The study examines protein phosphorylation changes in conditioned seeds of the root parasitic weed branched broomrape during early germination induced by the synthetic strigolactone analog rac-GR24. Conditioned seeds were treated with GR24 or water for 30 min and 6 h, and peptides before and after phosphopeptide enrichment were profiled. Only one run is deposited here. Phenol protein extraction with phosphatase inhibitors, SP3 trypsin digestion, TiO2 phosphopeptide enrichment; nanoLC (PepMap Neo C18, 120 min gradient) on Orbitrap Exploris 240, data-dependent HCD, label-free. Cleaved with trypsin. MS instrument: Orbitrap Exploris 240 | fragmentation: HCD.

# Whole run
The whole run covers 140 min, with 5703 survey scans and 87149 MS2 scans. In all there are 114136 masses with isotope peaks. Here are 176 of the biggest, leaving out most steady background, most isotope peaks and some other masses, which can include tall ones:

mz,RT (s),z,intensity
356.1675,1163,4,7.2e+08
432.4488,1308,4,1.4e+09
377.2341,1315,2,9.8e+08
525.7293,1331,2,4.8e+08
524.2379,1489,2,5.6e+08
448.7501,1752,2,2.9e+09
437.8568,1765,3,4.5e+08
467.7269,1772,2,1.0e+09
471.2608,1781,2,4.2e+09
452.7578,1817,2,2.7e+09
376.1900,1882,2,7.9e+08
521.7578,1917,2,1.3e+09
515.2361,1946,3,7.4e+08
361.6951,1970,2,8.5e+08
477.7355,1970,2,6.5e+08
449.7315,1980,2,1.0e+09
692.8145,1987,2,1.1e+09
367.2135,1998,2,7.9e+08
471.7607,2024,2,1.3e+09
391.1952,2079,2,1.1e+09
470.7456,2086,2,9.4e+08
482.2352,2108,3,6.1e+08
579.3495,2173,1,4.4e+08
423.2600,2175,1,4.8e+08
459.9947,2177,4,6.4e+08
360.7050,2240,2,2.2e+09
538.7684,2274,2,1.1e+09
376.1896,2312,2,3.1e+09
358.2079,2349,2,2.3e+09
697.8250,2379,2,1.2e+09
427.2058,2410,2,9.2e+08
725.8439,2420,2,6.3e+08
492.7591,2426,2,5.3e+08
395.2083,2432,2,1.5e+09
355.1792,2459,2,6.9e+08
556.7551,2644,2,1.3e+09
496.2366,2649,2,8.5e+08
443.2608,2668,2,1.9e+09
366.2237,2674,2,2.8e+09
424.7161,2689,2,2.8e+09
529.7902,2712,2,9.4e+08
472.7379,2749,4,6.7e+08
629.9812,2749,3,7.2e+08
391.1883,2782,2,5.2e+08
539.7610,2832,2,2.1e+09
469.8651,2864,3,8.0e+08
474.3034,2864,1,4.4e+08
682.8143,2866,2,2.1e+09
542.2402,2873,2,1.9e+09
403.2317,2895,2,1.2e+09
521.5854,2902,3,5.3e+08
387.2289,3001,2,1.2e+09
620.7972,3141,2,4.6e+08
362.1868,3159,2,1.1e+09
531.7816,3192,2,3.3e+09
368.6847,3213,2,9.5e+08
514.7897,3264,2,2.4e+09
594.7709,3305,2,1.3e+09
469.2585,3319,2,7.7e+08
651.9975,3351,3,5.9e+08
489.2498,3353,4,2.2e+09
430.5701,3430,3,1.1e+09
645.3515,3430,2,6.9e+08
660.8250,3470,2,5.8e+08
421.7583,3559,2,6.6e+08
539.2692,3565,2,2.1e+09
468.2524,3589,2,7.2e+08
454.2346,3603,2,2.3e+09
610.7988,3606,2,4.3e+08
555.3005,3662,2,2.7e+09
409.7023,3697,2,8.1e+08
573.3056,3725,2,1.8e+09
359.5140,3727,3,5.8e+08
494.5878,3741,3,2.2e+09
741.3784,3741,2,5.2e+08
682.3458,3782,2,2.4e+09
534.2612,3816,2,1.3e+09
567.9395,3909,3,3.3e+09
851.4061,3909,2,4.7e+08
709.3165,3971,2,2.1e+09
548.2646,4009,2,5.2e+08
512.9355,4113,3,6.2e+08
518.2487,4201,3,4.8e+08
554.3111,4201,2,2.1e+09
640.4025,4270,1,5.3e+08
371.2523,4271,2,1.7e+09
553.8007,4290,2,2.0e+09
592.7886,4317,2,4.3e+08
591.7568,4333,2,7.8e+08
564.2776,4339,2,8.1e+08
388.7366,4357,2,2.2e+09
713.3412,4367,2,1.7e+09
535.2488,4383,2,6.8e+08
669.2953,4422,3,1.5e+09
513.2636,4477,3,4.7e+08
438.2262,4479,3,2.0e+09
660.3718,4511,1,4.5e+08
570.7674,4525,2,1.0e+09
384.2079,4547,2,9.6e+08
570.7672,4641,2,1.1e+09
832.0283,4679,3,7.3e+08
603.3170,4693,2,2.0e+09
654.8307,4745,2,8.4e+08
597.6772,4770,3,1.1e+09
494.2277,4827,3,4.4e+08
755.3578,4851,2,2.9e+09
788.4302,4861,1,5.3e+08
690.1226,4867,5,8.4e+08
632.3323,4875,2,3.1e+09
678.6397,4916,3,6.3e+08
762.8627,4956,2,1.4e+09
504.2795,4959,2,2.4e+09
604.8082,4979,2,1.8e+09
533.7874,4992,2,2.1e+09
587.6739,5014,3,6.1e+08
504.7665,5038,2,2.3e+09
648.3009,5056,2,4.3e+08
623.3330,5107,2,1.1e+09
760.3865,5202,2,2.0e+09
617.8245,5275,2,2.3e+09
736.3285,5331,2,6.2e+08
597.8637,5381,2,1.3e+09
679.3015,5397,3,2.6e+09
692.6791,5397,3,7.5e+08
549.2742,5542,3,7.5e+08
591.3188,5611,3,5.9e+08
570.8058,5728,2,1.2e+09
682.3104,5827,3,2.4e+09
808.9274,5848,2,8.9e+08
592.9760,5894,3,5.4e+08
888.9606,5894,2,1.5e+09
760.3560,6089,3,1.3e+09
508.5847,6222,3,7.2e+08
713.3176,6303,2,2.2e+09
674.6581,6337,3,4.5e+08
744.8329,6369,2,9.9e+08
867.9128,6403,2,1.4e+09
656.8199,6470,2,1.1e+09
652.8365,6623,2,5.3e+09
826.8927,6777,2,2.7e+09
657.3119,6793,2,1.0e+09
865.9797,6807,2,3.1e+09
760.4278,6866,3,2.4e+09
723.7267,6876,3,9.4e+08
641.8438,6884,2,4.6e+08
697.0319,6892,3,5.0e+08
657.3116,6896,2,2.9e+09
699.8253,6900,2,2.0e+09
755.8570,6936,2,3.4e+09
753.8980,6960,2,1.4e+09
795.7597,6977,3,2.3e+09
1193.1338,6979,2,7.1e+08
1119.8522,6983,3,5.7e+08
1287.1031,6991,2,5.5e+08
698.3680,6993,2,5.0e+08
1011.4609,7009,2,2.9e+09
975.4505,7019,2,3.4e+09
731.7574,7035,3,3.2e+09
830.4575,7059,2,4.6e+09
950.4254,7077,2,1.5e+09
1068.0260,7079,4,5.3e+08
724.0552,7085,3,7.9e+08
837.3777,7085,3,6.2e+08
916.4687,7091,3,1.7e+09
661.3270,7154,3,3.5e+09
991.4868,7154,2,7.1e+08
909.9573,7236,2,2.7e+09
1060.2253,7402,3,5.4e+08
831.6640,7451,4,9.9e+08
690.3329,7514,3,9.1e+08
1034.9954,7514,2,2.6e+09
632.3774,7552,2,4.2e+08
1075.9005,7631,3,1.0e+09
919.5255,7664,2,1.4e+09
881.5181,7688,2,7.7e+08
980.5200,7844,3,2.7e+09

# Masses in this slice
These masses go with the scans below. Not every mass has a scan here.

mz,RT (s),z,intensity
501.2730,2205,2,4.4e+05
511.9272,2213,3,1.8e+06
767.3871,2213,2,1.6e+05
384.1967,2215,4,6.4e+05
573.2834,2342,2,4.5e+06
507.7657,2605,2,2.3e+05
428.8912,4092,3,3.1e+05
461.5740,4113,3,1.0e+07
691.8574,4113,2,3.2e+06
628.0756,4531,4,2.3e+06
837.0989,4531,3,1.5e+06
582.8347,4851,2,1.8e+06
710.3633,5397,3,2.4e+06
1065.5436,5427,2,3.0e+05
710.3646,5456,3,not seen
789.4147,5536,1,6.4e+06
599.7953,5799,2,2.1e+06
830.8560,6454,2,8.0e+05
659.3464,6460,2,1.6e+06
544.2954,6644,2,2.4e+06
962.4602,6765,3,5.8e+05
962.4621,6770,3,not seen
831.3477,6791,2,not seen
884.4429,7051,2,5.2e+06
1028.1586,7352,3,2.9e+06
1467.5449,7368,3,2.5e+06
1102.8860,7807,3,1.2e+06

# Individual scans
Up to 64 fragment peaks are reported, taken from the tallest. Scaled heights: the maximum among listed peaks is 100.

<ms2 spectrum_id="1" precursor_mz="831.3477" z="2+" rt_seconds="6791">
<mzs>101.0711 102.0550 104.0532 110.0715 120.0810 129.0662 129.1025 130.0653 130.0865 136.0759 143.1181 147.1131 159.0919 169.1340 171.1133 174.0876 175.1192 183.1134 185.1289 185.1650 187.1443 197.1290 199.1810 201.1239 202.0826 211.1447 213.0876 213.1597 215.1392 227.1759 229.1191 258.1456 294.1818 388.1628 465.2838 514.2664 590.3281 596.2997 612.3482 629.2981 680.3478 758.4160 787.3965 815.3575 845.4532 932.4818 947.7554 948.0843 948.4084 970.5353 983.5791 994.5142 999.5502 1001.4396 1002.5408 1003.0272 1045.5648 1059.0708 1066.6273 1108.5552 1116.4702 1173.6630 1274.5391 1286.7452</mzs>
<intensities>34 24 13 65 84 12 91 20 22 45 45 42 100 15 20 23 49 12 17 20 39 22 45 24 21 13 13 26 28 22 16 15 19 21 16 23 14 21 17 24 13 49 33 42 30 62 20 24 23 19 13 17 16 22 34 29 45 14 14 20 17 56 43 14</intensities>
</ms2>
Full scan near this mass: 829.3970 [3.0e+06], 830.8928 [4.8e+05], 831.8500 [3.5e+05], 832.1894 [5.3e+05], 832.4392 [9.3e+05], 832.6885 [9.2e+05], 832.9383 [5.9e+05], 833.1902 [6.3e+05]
Rank 1: NSWGESWGEN[Deamidated]GFYK, 98%
Peak annotations:
159.0919  imm. W
129.1025  y1-H2O
120.0810  imm. F
136.0759  imm. Y
1274.5391  y11
815.3575  y7
147.1131  y1
102.0550  imm. E
629.2981  y5
514.2664  y4
174.0876  a2
130.0865  y1-NH3
1001.4396  y8
388.1628  b3
202.0826  b2

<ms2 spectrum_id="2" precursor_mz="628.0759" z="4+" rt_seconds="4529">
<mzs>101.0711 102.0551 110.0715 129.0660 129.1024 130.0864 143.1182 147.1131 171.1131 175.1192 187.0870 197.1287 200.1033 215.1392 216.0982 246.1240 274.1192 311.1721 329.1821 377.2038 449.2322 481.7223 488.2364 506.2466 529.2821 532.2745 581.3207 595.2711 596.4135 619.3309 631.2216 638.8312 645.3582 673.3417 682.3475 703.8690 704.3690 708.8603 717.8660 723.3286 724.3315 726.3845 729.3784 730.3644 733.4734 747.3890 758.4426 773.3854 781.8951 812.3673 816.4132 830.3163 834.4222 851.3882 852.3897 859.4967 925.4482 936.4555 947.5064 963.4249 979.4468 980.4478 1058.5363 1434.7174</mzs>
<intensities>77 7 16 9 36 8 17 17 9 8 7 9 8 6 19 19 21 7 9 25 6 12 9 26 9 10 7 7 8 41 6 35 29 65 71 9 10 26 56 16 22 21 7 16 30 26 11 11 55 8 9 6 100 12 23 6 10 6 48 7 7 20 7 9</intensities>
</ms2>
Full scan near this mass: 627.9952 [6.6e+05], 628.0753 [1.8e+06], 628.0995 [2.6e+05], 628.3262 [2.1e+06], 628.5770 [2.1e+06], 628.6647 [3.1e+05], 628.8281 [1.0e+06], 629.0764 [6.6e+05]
Rank 1: KQLLLHPESDDSAQLSQIETEK, 99%
Peak annotations:
834.4222  y7
101.0711  imm. Q
682.3475  b12^2
673.3417  b12-H2O^2
717.8660  b13^2
781.8951  b14^2
947.5064  y8
619.3309  y5
129.1024  y1-H2O
638.8312  b11^2
733.4734  b6
506.2466  y4
708.8603  b13-H2O^2
747.3890  y6
377.2038  y3
216.0982  internal SQ
147.1131  y1
730.3644  y6-NH3
110.0715  imm. H
773.3854  b14-NH3^2
1434.7174  b13
329.1821  internal QLS
488.2364  y4-H2O
816.4132  y7-H2O
529.2821  y9-H2O^2
596.4135  b5
130.0864  y1-NH3
200.1033  internal AQ
311.1721  internal QLS-H2O
1058.5363  y9-NH3
102.0551  imm. E
581.3207  b10^2
729.3784  y6-H2O
631.2216  internal PESDDS

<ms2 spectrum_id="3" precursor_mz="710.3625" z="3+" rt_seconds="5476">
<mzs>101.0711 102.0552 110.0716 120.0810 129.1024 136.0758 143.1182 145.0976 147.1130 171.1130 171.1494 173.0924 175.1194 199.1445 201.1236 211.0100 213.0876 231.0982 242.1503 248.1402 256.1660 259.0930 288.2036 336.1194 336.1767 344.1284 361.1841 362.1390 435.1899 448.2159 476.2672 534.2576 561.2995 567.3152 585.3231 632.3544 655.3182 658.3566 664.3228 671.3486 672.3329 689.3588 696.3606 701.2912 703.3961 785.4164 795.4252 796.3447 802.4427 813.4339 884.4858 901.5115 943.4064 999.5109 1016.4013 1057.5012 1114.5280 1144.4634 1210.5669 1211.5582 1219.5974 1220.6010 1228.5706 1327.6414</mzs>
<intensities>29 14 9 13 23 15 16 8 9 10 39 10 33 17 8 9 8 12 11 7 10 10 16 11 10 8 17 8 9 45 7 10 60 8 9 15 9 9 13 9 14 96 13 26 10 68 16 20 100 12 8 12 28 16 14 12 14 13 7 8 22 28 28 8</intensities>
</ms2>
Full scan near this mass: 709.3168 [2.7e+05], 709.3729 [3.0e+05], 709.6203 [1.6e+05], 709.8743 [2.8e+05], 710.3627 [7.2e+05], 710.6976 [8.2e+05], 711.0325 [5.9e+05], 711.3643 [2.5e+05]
Rank 1: EEVKVEVEDGNVLQISGER, 99%
Peak annotations:
802.4427  y7
689.3588  y6
785.4164  y7-NH3
561.2995  y5
448.2159  y4
175.1194  y1
101.0711  imm. Q
1228.5706  b11
361.1841  y3
795.4252  b7-H2O
102.0552  a1
672.3329  y6-NH3
1114.5280  b10
664.3228  b12^2
696.3606  b6-H2O
1057.5012  b9
231.0982  a2
901.5115  y8
813.4339  b7
242.1503  internal LQ
259.0930  b2
336.1767  y6-H2O^2
671.3486  y6-H2O
655.3182  b12-H2O^2
585.3231  b5
201.1236  internal IS
884.4858  y8-NH3
1327.6414  b12
567.3152  b5-H2O
1210.5669  b11-H2O

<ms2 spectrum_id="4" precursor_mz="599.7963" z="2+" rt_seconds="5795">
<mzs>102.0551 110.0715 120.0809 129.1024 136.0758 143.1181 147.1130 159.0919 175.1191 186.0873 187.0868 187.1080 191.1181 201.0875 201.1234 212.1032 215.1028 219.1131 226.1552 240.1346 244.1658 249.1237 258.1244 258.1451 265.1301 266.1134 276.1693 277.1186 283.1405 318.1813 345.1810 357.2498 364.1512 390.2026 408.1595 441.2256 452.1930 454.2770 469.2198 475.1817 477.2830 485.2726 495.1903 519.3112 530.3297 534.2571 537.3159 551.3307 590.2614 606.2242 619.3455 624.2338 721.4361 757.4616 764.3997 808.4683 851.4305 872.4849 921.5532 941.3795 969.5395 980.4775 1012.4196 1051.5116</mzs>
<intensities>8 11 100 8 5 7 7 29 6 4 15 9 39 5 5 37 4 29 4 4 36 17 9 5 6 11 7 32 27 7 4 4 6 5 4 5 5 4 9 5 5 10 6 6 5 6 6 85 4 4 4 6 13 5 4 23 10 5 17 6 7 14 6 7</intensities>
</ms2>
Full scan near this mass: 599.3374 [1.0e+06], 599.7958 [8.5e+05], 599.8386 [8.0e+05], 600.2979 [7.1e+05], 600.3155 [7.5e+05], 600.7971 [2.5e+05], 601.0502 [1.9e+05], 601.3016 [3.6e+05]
Rank 1: FAESFE[Methyl]MVPK, 65%; or anything else, 35%
Peak annotations:
120.0809  imm. F
191.1181  a2
244.1658  y2
219.1131  b2
980.4775  y8
851.4305  y7
102.0551  imm. E
129.1024  y1-H2O
1051.5116  y9
147.1130  y1
364.1512  internal ESF
764.3997  y6
226.1552  y2-H2O

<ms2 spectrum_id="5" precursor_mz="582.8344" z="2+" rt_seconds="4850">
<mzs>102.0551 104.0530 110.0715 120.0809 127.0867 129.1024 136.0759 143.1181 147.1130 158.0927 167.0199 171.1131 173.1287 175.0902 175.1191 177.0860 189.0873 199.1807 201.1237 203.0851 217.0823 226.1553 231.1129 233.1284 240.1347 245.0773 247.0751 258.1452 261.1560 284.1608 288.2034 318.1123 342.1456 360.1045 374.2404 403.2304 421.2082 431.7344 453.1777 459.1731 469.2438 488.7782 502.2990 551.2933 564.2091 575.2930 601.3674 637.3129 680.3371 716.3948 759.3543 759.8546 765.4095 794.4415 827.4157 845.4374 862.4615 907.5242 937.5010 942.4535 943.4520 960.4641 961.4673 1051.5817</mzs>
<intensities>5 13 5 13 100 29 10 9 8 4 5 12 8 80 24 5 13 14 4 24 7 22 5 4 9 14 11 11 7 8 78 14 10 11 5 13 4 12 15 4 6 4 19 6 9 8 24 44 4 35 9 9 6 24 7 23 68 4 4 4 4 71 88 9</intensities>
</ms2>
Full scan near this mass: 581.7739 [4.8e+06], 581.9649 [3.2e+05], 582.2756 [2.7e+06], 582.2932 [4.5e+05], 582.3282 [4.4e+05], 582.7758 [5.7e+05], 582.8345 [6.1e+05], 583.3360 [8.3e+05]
Rank 1: LGSLGTYVLNK, 45%; or LGSLGTYVINK, 45%
Leucine and isoleucine cannot be told apart here.
Peak annotations (first sequence):
129.1024  y1-H2O
794.4415  y7
171.1131  b2
258.1452  b3
136.0759  imm. Y
1051.5817  y10
143.1181  a2
240.1347  b3-H2O
147.1130  y1
261.1560  y2
374.2404  y3
907.5242  y8
488.7782  y9-H2O^2

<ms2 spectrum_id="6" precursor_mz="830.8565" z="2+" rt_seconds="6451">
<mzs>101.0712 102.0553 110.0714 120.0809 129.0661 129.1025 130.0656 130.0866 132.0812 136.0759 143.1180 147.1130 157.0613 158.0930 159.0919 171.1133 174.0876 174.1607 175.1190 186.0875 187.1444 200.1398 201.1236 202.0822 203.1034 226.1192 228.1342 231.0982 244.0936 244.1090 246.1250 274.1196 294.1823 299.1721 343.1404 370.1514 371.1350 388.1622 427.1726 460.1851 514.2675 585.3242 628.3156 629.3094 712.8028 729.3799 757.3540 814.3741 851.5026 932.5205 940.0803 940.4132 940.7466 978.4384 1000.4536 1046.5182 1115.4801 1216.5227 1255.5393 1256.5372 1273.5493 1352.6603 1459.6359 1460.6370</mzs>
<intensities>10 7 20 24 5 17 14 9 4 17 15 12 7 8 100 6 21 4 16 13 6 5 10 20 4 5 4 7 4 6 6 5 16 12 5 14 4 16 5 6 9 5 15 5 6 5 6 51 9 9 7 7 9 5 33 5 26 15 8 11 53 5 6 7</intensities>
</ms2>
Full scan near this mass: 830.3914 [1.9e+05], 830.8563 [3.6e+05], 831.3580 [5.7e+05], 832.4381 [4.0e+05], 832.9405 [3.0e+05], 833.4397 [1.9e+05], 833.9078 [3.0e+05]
Compared with scan 1, this peptide measures about 0.98 Da lighter. The peaks in common include scan 1's b2, b3, y1 and y4. Moved by the same mass: scan 1's y5 to 628.3156, y7 to 814.3741, y8 to 1000.4536, y11 to 1273.5493.
Rank 1: NSWGESWGENGFYK, 98%
Peak annotations:
159.0919  imm. W
1273.5493  y11
814.3741  y7
1000.4536  y8
120.0809  imm. F
174.0876  a2
202.0822  b2
136.0759  imm. Y
129.1025  y1-H2O
388.1622  b3
1216.5227  y10
628.3156  y5
370.1514  b3-H2O
147.1130  y1
1256.5372  y11-H2O iso1
514.2675  y4
130.0866  y1-NH3
1255.5393  y11-H2O
1460.6370  y12 iso1
102.0553  imm. E
757.3540  y6
244.1090  internal WG
1459.6359  y12
246.1250  internal SW-CO
460.1851  internal SWGE
427.1726  b4-H2O
274.1196  internal SW
371.1350  b3-NH3
244.0936  internal EN

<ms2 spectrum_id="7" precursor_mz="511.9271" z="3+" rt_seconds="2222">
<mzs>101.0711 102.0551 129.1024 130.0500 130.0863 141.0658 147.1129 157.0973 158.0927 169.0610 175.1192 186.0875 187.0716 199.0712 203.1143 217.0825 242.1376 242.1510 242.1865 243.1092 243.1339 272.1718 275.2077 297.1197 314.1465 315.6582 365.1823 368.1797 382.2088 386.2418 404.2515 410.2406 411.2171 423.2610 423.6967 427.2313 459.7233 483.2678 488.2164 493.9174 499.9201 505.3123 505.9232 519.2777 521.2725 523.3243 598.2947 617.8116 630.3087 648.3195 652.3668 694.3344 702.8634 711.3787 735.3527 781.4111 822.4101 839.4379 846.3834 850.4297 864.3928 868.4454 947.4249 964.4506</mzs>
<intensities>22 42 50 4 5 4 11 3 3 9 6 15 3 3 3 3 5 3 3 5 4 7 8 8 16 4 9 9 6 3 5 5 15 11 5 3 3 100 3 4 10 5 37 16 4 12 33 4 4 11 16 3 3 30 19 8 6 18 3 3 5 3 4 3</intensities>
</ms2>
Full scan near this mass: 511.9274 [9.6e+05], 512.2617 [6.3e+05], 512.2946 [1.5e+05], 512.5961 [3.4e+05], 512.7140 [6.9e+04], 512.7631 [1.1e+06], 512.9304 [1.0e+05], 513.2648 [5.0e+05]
Rank 1: EGLKLEETDDEKK, 99%
Peak annotations:
129.1024  y1-H2O
102.0551  a1
505.9232  precursor-H2O^3
735.3527  y6
652.3668  b6-H2O
519.2777  y4
523.3243  b5-H2O
147.1129  y1
169.0610  b2-H2O
368.1797  y6^2
275.2077  y2
781.4111  b7-H2O
423.6967  y7-H2O^2
404.2515  y3
130.0863  y1-NH3
864.3928  y7
410.2406  b4-H2O
617.8116  y10^2
386.2418  y3-H2O
694.3344  b12^2
187.0716  b2
702.8634  y12^2
488.2164  y8-H2O^2
846.3834  y7-H2O

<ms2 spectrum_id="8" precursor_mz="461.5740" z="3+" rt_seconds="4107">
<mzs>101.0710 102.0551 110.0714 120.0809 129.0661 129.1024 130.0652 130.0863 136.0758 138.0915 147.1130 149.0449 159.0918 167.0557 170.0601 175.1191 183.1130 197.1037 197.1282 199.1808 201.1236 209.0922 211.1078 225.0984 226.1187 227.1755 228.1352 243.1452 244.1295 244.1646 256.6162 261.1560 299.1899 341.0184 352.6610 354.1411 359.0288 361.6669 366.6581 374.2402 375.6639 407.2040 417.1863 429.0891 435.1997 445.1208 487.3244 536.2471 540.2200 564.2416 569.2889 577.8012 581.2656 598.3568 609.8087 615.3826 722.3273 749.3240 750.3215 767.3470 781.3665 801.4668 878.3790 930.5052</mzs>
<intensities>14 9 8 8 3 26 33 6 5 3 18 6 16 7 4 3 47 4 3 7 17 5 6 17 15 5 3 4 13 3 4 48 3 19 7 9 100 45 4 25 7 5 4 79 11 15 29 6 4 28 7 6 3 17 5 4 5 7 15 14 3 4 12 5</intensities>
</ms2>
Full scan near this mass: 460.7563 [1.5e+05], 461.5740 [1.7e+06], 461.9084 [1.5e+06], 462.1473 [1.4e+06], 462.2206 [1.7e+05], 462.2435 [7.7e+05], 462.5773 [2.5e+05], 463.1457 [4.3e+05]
Rank 1: EVSHEWQLINK, 99%
Peak annotations:
261.1560  y2
487.3244  y4
564.2416  b5-H2O
129.1024  y1-H2O
374.2402  y3
147.1130  y1
201.1236  a2
598.3568  y5-NH3
159.0918  imm. W
750.3215  b6-H2O
101.0710  imm. Q
244.1295  y2-NH3
878.3790  b7-H2O
435.1997  b4-H2O
354.1411  internal SHE
102.0551  a1
110.0714  imm. H
375.6639  b6-H2O^2
569.2889  y9-NH3^2
130.0863  y1-NH3
577.8012  y9^2
211.1078  b2-H2O
930.5052  y7
615.3826  y5
243.1452  y2-H2O
540.2200  internal SHEW
801.4668  y6
244.1646  y4^2

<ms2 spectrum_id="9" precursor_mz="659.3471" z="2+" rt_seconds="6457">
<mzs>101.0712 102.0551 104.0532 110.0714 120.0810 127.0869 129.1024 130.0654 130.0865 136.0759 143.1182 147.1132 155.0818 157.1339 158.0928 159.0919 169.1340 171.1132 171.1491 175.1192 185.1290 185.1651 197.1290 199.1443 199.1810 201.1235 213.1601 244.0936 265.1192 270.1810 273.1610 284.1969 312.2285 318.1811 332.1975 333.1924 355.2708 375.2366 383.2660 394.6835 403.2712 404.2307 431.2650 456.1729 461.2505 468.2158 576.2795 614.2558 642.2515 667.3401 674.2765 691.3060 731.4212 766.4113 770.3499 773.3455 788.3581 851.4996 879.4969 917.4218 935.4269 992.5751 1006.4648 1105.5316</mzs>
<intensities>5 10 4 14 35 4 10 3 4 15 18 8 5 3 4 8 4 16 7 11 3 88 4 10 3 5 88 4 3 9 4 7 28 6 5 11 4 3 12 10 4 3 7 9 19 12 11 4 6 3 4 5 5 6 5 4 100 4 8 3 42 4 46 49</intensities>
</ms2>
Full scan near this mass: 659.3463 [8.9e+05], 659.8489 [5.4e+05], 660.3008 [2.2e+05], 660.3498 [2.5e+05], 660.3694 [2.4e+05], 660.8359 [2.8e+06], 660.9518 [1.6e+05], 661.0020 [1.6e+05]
Rank 1: VIVAFPDDGAWK, 99%
Peak annotations:
788.3581  y7
185.1651  a2
213.1601  b2
1105.5316  y10
1006.4648  y9
935.4269  y8
120.0810  imm. F
312.2285  b3
461.2505  y4
143.1182  internal VA-CO
171.1132  internal VA
383.2660  b4
468.2158  y8^2
333.1924  y2
576.2795  y5
129.1024  y1-H2O
394.6835  y7^2
456.1729  internal PDDGA
147.1132  y1
159.0919  imm. W
431.2650  internal IVAF
284.1969  internal IVA
642.2515  internal PDDGAW
318.1811  internal VAF
691.3060  y6
770.3499  y7-H2O
674.2765  y6-NH3
130.0865  y1-NH3
244.0936  internal DGA
355.2708  a4
404.2307  y3
917.4218  y8-H2O

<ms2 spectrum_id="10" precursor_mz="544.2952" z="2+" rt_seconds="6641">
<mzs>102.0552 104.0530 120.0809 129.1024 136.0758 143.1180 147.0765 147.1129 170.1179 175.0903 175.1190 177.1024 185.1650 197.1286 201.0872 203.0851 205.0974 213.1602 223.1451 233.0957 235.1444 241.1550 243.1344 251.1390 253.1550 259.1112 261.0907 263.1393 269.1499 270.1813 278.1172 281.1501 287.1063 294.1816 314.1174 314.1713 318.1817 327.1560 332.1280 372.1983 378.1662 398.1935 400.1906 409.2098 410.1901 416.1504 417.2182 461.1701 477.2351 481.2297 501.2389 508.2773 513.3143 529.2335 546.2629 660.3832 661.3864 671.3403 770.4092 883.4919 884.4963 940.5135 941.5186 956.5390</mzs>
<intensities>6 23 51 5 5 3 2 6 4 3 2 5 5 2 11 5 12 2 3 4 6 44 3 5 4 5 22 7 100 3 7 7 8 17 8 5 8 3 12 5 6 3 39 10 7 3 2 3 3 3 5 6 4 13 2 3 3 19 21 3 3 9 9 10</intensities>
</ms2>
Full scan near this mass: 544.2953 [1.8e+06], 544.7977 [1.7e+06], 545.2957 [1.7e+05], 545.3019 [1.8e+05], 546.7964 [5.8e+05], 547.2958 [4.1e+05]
Rank 1: FGLVYVDFK, 99%
Peak annotations:
120.0809  imm. F
770.4092  y6
671.3403  y5
294.1816  y2
205.0974  b2
409.2098  y3
941.5186  y8 iso1
940.5135  y8
318.1817  b3
508.2773  y4
147.1129  y1
378.1662  internal YVD
129.1024  y1-H2O
136.0758  imm. Y
177.1024  a2
477.2351  internal VYVD
270.1813  internal GLV
883.4919  y7

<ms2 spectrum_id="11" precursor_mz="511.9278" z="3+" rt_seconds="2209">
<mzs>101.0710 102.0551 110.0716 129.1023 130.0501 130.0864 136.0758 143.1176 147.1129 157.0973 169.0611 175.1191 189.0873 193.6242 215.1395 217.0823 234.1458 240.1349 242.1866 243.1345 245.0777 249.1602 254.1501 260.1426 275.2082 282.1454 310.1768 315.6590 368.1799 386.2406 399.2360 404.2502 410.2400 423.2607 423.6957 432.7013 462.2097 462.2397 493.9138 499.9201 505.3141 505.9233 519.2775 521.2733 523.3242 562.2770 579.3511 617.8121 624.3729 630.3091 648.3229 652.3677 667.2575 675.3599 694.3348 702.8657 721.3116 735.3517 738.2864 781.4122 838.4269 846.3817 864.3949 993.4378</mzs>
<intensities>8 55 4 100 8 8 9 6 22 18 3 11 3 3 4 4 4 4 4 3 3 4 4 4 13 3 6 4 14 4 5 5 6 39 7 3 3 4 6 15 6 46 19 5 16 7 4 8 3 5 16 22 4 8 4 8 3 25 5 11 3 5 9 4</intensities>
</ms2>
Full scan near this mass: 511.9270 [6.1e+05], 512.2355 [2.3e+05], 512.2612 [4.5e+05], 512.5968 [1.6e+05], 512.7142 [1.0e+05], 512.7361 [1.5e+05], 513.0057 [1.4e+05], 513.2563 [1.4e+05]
The same precursor as scan 7 and at about the same time. Recurring here: scan 7's y2, y3, y4, y6, y6^2, y7, y10^2 and y12^2.
Rank 1: EGLKLEETDDEKK, 99%
Peak annotations:
129.1023  y1-H2O
102.0551  a1
505.9233  precursor-H2O^3
735.3517  y6
147.1129  y1
652.3677  b6-H2O
519.2775  y4
523.3242  b5-H2O
368.1799  y6^2
275.2082  y2
781.4122  b7-H2O
864.3949  y7
130.0864  y1-NH3
617.8121  y10^2
702.8657  y12^2
423.6957  y7-H2O^2
410.2400  b4-H2O
404.2502  y3
846.3817  y7-H2O
217.0823  internal TD
694.3348  b12^2
242.1866  internal LK
215.1395  internal LE-CO
386.2406  y3-H2O
260.1426  y4^2
993.4378  y8
245.0777  internal DE
189.0873  internal TD-CO
243.1345  internal LE
193.6242  y3-H2O^2
169.0611  b2-H2O
282.1454  b3-H2O
432.7013  y7^2

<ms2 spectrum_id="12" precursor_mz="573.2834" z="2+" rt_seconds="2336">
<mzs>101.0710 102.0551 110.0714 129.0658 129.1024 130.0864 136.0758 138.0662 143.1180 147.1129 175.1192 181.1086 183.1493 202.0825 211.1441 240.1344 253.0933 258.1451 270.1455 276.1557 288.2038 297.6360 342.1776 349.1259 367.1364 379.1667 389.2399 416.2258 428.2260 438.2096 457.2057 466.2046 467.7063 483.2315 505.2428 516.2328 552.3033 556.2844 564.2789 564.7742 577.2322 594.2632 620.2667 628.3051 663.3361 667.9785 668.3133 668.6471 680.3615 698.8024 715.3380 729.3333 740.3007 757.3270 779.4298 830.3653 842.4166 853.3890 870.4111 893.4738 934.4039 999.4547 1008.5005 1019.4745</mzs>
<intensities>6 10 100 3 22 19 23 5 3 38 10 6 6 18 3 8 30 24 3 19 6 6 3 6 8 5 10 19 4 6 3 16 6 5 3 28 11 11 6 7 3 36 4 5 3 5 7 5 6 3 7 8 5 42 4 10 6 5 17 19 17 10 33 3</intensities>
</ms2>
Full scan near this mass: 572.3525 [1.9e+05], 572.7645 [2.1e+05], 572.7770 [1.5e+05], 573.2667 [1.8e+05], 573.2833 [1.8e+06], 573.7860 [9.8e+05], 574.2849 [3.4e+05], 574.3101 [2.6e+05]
Rank 1: HDNVQYLEK, 99%
Peak annotations:
110.0714  imm. H
757.3270  b6
147.1129  y1
594.2632  b5
1008.5005  y8
253.0933  b2
258.1451  y2-H2O
136.0758  imm. Y
129.1024  y1-H2O
893.4738  y7
130.0864  y1-NH3
276.1557  y2
870.4111  b7
466.2046  b4
552.3033  y4
999.4547  b8
389.2399  y3
102.0551  imm. E
729.3333  a6
367.1364  b3
564.7742  precursor-NH3^2
680.3615  y5
564.2789  precursor-H2O^2
297.6360  b5^2
842.4166  a7
438.2096  a4
101.0710  imm. Q
349.1259  b3-H2O
740.3007  b6-NH3
853.3890  b7-NH3
379.1667  b6^2
779.4298  y6
457.2057  internal DNVQ
577.2322  b5-NH3
505.2428  internal NVQY
342.1776  internal NVQ
663.3361  y5-NH3

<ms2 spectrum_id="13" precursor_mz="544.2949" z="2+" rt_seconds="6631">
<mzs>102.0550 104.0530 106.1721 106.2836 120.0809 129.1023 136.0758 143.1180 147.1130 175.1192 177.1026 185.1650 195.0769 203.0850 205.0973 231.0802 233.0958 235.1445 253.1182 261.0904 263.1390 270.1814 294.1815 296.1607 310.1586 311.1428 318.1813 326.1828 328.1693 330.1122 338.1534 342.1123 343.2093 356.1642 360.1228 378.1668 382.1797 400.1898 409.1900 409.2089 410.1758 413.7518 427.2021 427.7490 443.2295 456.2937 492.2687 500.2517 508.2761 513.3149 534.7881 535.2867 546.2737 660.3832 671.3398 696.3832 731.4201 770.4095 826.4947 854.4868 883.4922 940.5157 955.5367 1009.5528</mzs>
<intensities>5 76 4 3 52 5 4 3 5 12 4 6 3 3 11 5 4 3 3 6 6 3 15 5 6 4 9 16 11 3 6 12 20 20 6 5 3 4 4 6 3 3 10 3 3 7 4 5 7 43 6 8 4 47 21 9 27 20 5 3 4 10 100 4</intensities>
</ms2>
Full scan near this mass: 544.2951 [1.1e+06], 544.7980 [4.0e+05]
The same precursor as scan 10 and at about the same time. Shared peaks include scan 10's y1, y2, y3, y4, y5, y6, y7 and y8.
Rank 1: FGLVYVDFK, 99%
Peak annotations:
120.0809  imm. F
671.3398  y5
770.4095  y6
294.1815  y2
205.0973  b2
940.5157  y8
318.1813  b3
535.2867  precursor-H2O^2
508.2761  y4
409.2089  y3
147.1130  y1
378.1668  internal YVD
129.1023  y1-H2O
883.4922  y7
177.1026  a2
136.0758  imm. Y
270.1814  internal GLV

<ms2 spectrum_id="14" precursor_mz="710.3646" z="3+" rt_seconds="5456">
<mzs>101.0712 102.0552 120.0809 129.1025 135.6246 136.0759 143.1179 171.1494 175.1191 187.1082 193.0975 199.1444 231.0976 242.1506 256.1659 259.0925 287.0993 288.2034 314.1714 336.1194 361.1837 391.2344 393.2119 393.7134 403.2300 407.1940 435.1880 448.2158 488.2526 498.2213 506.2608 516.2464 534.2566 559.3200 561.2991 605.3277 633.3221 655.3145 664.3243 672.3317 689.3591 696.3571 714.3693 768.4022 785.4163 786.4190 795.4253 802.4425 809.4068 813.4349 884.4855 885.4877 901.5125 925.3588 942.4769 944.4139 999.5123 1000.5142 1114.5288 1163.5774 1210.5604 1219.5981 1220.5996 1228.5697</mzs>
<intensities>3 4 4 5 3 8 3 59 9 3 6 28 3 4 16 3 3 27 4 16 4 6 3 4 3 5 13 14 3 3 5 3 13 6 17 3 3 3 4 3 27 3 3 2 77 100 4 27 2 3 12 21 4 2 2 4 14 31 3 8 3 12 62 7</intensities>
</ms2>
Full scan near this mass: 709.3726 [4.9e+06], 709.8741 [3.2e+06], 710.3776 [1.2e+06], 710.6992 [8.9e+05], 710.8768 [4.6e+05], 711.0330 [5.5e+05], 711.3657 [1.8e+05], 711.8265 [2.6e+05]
Same precursor as scan 3 and at about the same time. The peaks in common include scan 3's b12^2, y1, y3, y4, y5, y6, y7 and y8.
Rank 1: EEVKVEVEDGNVLQISGER, 99%
Peak annotations:
785.4163  y7-NH3
1000.5142  y18^2
689.3591  y6
802.4425  y7
561.2991  y5
448.2158  y4
884.4855  y8-NH3
175.1191  y1
1228.5697  b11
361.1837  y3
795.4253  b7-H2O
901.5125  y8
102.0552  a1
664.3243  b12^2
672.3317  y6-NH3
696.3571  b6-H2O
101.0712  imm. Q
393.2119  y7-NH3^2
287.0993  internal DGN
259.0925  b2
1210.5604  b11-H2O
655.3145  b12-H2O^2
1114.5288  b10
714.3693  b6
813.4349  b7
231.0976  a2
942.4769  b8

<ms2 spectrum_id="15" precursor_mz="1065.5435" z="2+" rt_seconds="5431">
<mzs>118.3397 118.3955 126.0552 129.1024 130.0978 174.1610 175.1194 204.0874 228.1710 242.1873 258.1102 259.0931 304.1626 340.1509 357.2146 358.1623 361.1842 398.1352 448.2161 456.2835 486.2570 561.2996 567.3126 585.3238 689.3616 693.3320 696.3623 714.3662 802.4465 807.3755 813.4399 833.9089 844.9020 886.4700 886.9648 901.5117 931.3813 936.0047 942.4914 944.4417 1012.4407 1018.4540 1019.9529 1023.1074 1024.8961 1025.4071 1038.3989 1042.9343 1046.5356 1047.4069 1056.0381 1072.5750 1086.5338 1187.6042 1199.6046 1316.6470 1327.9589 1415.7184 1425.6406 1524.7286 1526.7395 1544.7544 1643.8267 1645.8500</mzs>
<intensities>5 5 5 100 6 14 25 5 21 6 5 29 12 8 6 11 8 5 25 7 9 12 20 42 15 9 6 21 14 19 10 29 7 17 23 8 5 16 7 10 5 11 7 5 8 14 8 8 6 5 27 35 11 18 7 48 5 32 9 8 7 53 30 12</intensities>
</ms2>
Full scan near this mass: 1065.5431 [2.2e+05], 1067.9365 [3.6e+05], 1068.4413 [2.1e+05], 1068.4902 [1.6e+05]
Rank 1: EEVKVEVEDGNVLQISGER at M+1, 99%
Peak annotations:
1544.7544  y14
1316.6470  y12
585.3238  b5
1072.5750  y10
1415.7184  y13
1643.8267  y15
259.0931  b2
1056.0381  precursor-H2O^2
448.2161  y4
175.1194  y1
886.9648  y16^2 iso1
228.1710  internal VK
714.3662  b6
567.3126  b5-H2O
1187.6042  y11
886.4700  y16^2
936.0047  y17^2
689.3616  y6
802.4465  y7
304.1626  y2
561.2996  y5
358.1623  b3
813.4399  b7
486.2570  b4
361.1842  y3
901.5117  y8
340.1509  b3-H2O
1526.7395  y14-H2O
456.2835  internal EVKV
696.3623  b6-H2O
357.2146  internal EVK

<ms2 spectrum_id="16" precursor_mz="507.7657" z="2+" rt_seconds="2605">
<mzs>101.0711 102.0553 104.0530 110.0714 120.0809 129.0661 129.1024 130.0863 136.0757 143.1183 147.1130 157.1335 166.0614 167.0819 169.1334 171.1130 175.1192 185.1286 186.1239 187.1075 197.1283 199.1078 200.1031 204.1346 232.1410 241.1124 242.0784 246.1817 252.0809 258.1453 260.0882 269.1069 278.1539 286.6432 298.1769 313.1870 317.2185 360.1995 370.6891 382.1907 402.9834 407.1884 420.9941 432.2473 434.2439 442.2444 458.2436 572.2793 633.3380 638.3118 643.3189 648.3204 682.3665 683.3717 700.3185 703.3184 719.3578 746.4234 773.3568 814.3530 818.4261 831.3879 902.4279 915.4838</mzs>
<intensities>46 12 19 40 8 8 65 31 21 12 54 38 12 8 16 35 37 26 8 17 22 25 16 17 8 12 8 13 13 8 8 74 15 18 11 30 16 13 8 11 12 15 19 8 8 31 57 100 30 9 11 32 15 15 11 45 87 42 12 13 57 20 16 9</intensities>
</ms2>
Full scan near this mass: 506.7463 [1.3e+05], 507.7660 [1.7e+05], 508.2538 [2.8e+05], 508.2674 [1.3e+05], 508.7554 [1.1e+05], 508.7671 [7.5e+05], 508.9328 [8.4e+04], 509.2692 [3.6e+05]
Rank 1: MHIAQGVMK, 99%
Peak annotations:
269.1069  b2
129.1024  y1-H2O
147.1130  y1
101.0711  imm. Q
746.4234  y7
110.0714  imm. H
130.0863  y1-NH3
442.2444  y8^2
313.1870  internal IAQ
633.3380  y6
104.0530  imm. M
278.1539  y2
360.1995  y3-NH3
241.1124  a2
382.1907  b3
638.3118  b6
434.2439  y4

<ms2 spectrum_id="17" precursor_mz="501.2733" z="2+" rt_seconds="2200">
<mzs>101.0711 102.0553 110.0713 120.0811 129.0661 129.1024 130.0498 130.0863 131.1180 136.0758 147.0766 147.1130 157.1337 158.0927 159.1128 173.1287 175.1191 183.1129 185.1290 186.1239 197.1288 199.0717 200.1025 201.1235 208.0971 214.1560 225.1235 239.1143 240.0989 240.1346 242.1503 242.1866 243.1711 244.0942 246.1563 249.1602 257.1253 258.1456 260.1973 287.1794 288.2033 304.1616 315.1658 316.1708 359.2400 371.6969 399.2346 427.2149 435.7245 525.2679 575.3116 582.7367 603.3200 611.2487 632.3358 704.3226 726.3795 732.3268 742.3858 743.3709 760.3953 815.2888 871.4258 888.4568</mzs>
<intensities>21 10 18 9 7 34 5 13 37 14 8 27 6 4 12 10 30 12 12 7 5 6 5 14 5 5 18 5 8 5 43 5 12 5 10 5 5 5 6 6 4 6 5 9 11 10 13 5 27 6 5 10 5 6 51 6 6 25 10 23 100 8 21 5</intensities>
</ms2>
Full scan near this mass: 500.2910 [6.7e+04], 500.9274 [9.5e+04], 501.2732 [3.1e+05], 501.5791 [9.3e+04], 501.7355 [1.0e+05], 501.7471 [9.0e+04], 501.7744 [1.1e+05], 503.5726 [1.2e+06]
Rank 1: LQQGSELAR, 99%
Peak annotations:
760.3953  y7
632.3358  y6
242.1503  b2
175.1191  y1
435.7245  y8-H2O^2
743.3709  y7-NH3
101.0711  imm. Q
871.4258  y8-NH3
225.1235  b2-NH3
185.1290  internal LA
359.2400  y3
246.1563  y2
742.3858  y7-H2O
102.0553  imm. E
371.6969  y7-H2O^2
157.1337  internal LA-CO
575.3116  y5
888.4568  y8
214.1560  a2
257.1253  internal QQ
158.0927  y1-NH3

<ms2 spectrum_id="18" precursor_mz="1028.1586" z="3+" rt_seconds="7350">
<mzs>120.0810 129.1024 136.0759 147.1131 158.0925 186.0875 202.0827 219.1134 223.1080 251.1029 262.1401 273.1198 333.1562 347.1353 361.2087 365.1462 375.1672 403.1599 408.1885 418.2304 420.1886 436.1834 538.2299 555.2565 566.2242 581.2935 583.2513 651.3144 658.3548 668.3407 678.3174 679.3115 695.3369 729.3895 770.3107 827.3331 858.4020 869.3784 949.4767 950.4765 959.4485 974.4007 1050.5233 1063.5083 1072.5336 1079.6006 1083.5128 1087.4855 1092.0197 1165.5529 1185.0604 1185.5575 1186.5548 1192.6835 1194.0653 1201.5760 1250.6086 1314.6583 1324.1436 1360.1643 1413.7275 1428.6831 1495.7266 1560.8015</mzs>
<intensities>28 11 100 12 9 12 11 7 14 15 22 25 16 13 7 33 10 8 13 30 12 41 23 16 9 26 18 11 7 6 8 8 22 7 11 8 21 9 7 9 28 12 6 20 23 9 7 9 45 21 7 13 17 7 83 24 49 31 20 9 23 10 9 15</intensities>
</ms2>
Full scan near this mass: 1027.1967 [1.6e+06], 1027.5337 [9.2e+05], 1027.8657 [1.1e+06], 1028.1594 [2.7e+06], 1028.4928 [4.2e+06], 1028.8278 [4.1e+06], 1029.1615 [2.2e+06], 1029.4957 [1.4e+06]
Rank 1: YSNAFLGFGPEESHFVVELTYNYGVDK, 99%
Peak annotations:
136.0759  imm. Y
1194.0653  y21^2
1250.6086  y22^2
1092.0197  y19^2
436.1834  b4
365.1462  b3
418.2304  y4
120.0810  imm. F
959.4485  y8
581.2935  y5
273.1198  internal SNA
1201.5760  y10
1072.5336  y9
262.1401  y2
695.3369  y6
1165.5529  y20^2
858.4020  y7
1063.5083  y18^2
1324.1436  y23^2
583.2513  b5
555.2565  a5
333.1562  internal NAF
251.1029  b2
223.1080  a2
408.1885  a4
347.1353  b3-H2O
1185.5575  b21-H2O^2
147.1131  y1
186.0875  internal NA
420.1886  internal SNAF
129.1024  y1-H2O
202.0827  internal SN
566.2242  b5-NH3
158.0925  internal NA-CO
679.3115  b6-NH3
1083.5128  y19-NH3^2
361.2087  y3
1185.0604  y21-H2O^2
219.1134  internal AF

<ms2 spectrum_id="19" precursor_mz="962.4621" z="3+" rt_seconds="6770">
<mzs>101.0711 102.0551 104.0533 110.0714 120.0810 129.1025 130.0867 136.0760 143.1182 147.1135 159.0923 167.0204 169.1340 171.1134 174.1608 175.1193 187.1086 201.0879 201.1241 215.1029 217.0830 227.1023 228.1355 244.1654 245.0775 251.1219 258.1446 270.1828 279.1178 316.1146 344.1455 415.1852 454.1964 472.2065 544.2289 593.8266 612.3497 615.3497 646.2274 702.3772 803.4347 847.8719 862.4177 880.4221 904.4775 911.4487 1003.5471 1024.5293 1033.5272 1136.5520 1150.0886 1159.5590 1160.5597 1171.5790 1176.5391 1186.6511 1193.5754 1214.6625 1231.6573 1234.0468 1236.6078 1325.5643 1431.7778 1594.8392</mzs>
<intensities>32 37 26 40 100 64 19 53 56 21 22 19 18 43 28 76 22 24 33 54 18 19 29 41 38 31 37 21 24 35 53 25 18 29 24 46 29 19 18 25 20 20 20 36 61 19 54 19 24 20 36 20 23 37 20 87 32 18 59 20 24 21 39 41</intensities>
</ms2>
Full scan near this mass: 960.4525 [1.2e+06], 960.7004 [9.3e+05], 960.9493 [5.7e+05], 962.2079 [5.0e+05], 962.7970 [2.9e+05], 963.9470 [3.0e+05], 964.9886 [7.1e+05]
Rank 1: not identified

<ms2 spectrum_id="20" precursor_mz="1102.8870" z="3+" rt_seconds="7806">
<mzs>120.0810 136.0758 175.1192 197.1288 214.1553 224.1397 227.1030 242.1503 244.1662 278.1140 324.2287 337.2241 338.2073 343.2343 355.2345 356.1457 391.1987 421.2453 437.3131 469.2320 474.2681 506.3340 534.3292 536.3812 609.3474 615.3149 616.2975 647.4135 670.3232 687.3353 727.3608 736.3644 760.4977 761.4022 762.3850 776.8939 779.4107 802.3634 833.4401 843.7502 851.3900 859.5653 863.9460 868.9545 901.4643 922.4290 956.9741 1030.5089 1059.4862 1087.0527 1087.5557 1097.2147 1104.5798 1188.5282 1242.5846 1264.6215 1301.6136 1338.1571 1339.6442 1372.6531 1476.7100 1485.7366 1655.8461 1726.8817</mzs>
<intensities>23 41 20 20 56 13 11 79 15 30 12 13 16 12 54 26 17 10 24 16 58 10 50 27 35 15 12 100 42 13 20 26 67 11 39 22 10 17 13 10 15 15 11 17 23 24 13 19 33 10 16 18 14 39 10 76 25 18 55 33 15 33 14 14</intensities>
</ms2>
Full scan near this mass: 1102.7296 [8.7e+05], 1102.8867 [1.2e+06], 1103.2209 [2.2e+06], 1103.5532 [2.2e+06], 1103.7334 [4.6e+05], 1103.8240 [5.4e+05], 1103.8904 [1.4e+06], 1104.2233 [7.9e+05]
Rank 1: QLIYNFPEELFADAGILAIEHADFDGIER, 99%
Peak annotations:
242.1503  b2
1264.6215  y23^2
474.2681  y4
214.1553  a2
355.2345  b3
136.0758  imm. Y
762.3850  b6-NH3
1188.5282  y10
1372.6531  y12
1059.4862  y9
1485.7366  y13
278.1140  internal YN
736.3644  y6
356.1457  internal PEE
1301.6136  y11
922.4290  y8
120.0810  imm. F
175.1192  y1
1030.5089  y19^2
1097.2147  precursor-NH3^3
1338.1571  y24^2
391.1987  internal IYN
1087.5557  y20^2 iso1
338.2073  b3-NH3
469.2320  internal PEEL
615.3149  b5-NH3
851.3900  y7
1476.7100  y26^2
1655.8461  y15
1726.8817  y16
687.3353  internal PEELFA
956.9741  y18^2
224.1397  b2-H2O
337.2241  b3-H2O
616.2975  internal PEELF
227.1030  internal PE
761.4022  b6-H2O
863.9460  y16^2
1087.0527  y20^2
779.4107  b6

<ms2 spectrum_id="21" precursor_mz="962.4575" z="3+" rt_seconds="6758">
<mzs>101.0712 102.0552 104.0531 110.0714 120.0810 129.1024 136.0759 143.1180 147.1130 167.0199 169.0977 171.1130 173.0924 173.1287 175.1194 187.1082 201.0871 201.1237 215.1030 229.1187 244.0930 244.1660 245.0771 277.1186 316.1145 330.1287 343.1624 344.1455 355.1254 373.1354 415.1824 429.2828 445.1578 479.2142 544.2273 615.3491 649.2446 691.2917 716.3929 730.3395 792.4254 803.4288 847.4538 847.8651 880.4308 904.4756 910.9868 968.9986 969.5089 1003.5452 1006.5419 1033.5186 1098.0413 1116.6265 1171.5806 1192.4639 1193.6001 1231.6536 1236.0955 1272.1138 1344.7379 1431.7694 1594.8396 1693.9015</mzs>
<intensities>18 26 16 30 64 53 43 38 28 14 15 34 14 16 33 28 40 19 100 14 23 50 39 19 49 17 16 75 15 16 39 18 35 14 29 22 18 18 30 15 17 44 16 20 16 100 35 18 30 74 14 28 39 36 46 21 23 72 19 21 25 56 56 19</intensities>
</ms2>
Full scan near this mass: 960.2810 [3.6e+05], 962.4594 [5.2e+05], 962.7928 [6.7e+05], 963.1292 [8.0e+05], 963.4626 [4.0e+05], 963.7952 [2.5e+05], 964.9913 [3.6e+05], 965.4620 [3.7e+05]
Rank 1: no confident match

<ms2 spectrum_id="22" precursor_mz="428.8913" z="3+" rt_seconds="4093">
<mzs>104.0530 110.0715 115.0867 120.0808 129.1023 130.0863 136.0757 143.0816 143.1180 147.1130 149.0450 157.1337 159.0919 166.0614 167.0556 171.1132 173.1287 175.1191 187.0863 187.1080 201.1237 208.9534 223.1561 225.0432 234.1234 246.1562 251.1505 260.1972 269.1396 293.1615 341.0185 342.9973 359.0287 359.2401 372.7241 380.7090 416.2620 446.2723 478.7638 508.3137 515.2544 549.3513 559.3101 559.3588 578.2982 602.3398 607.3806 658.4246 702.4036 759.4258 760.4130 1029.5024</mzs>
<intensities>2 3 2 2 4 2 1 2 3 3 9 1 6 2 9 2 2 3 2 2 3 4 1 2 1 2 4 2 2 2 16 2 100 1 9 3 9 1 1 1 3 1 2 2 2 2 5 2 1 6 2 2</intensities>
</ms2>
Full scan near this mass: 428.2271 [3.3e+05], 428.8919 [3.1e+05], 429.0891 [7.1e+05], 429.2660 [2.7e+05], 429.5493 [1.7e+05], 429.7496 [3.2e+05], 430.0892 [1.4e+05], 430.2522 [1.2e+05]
Rank 1: AALSDDYFVKR, 90%
Peak annotations:
515.2544  y8^2
175.1191  y1
115.0867  a2
120.0808  imm. F
143.0816  b2
1029.5024  y8
136.0757  imm. Y
549.3513  y4

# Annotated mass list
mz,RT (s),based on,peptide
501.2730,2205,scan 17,LQQGSELAR
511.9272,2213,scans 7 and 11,EGLKLEETDDEKK
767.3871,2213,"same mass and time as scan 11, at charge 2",EGLKLEETDDEKK
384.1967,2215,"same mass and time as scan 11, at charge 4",EGLKLEETDDEKK
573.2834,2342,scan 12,HDNVQYLEK
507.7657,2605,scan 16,MHIAQGVMK
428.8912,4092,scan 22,AALSDDYFVKR
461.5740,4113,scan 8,EVSHEWQLINK
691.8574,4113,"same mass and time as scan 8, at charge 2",EVSHEWQLINK
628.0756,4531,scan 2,KQLLLHPESDDSAQLSQIETEK
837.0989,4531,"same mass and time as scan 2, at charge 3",KQLLLHPESDDSAQLSQIETEK
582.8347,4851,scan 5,LGSLGTYVLNK (I or L uncertain)
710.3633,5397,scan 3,EEVKVEVEDGNVLQISGER
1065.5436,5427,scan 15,EEVKVEVEDGNVLQISGER at M+1
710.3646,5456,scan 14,EEVKVEVEDGNVLQISGER
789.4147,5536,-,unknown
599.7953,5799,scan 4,FAESFE[Methyl]MVPK (uncertain)
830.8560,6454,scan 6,NSWGESWGENGFYK
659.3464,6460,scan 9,VIVAFPDDGAWK
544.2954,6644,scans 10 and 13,FGLVYVDFK
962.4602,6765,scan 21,unknown
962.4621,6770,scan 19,unknown
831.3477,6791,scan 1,NSWGESWGEN[Deamidated]GFYK
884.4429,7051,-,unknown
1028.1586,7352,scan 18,YSNAFLGFGPEESHFVVELTYNYGVDK
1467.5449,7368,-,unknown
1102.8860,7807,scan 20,QLIYNFPEELFADAGILAIEHADFDGIER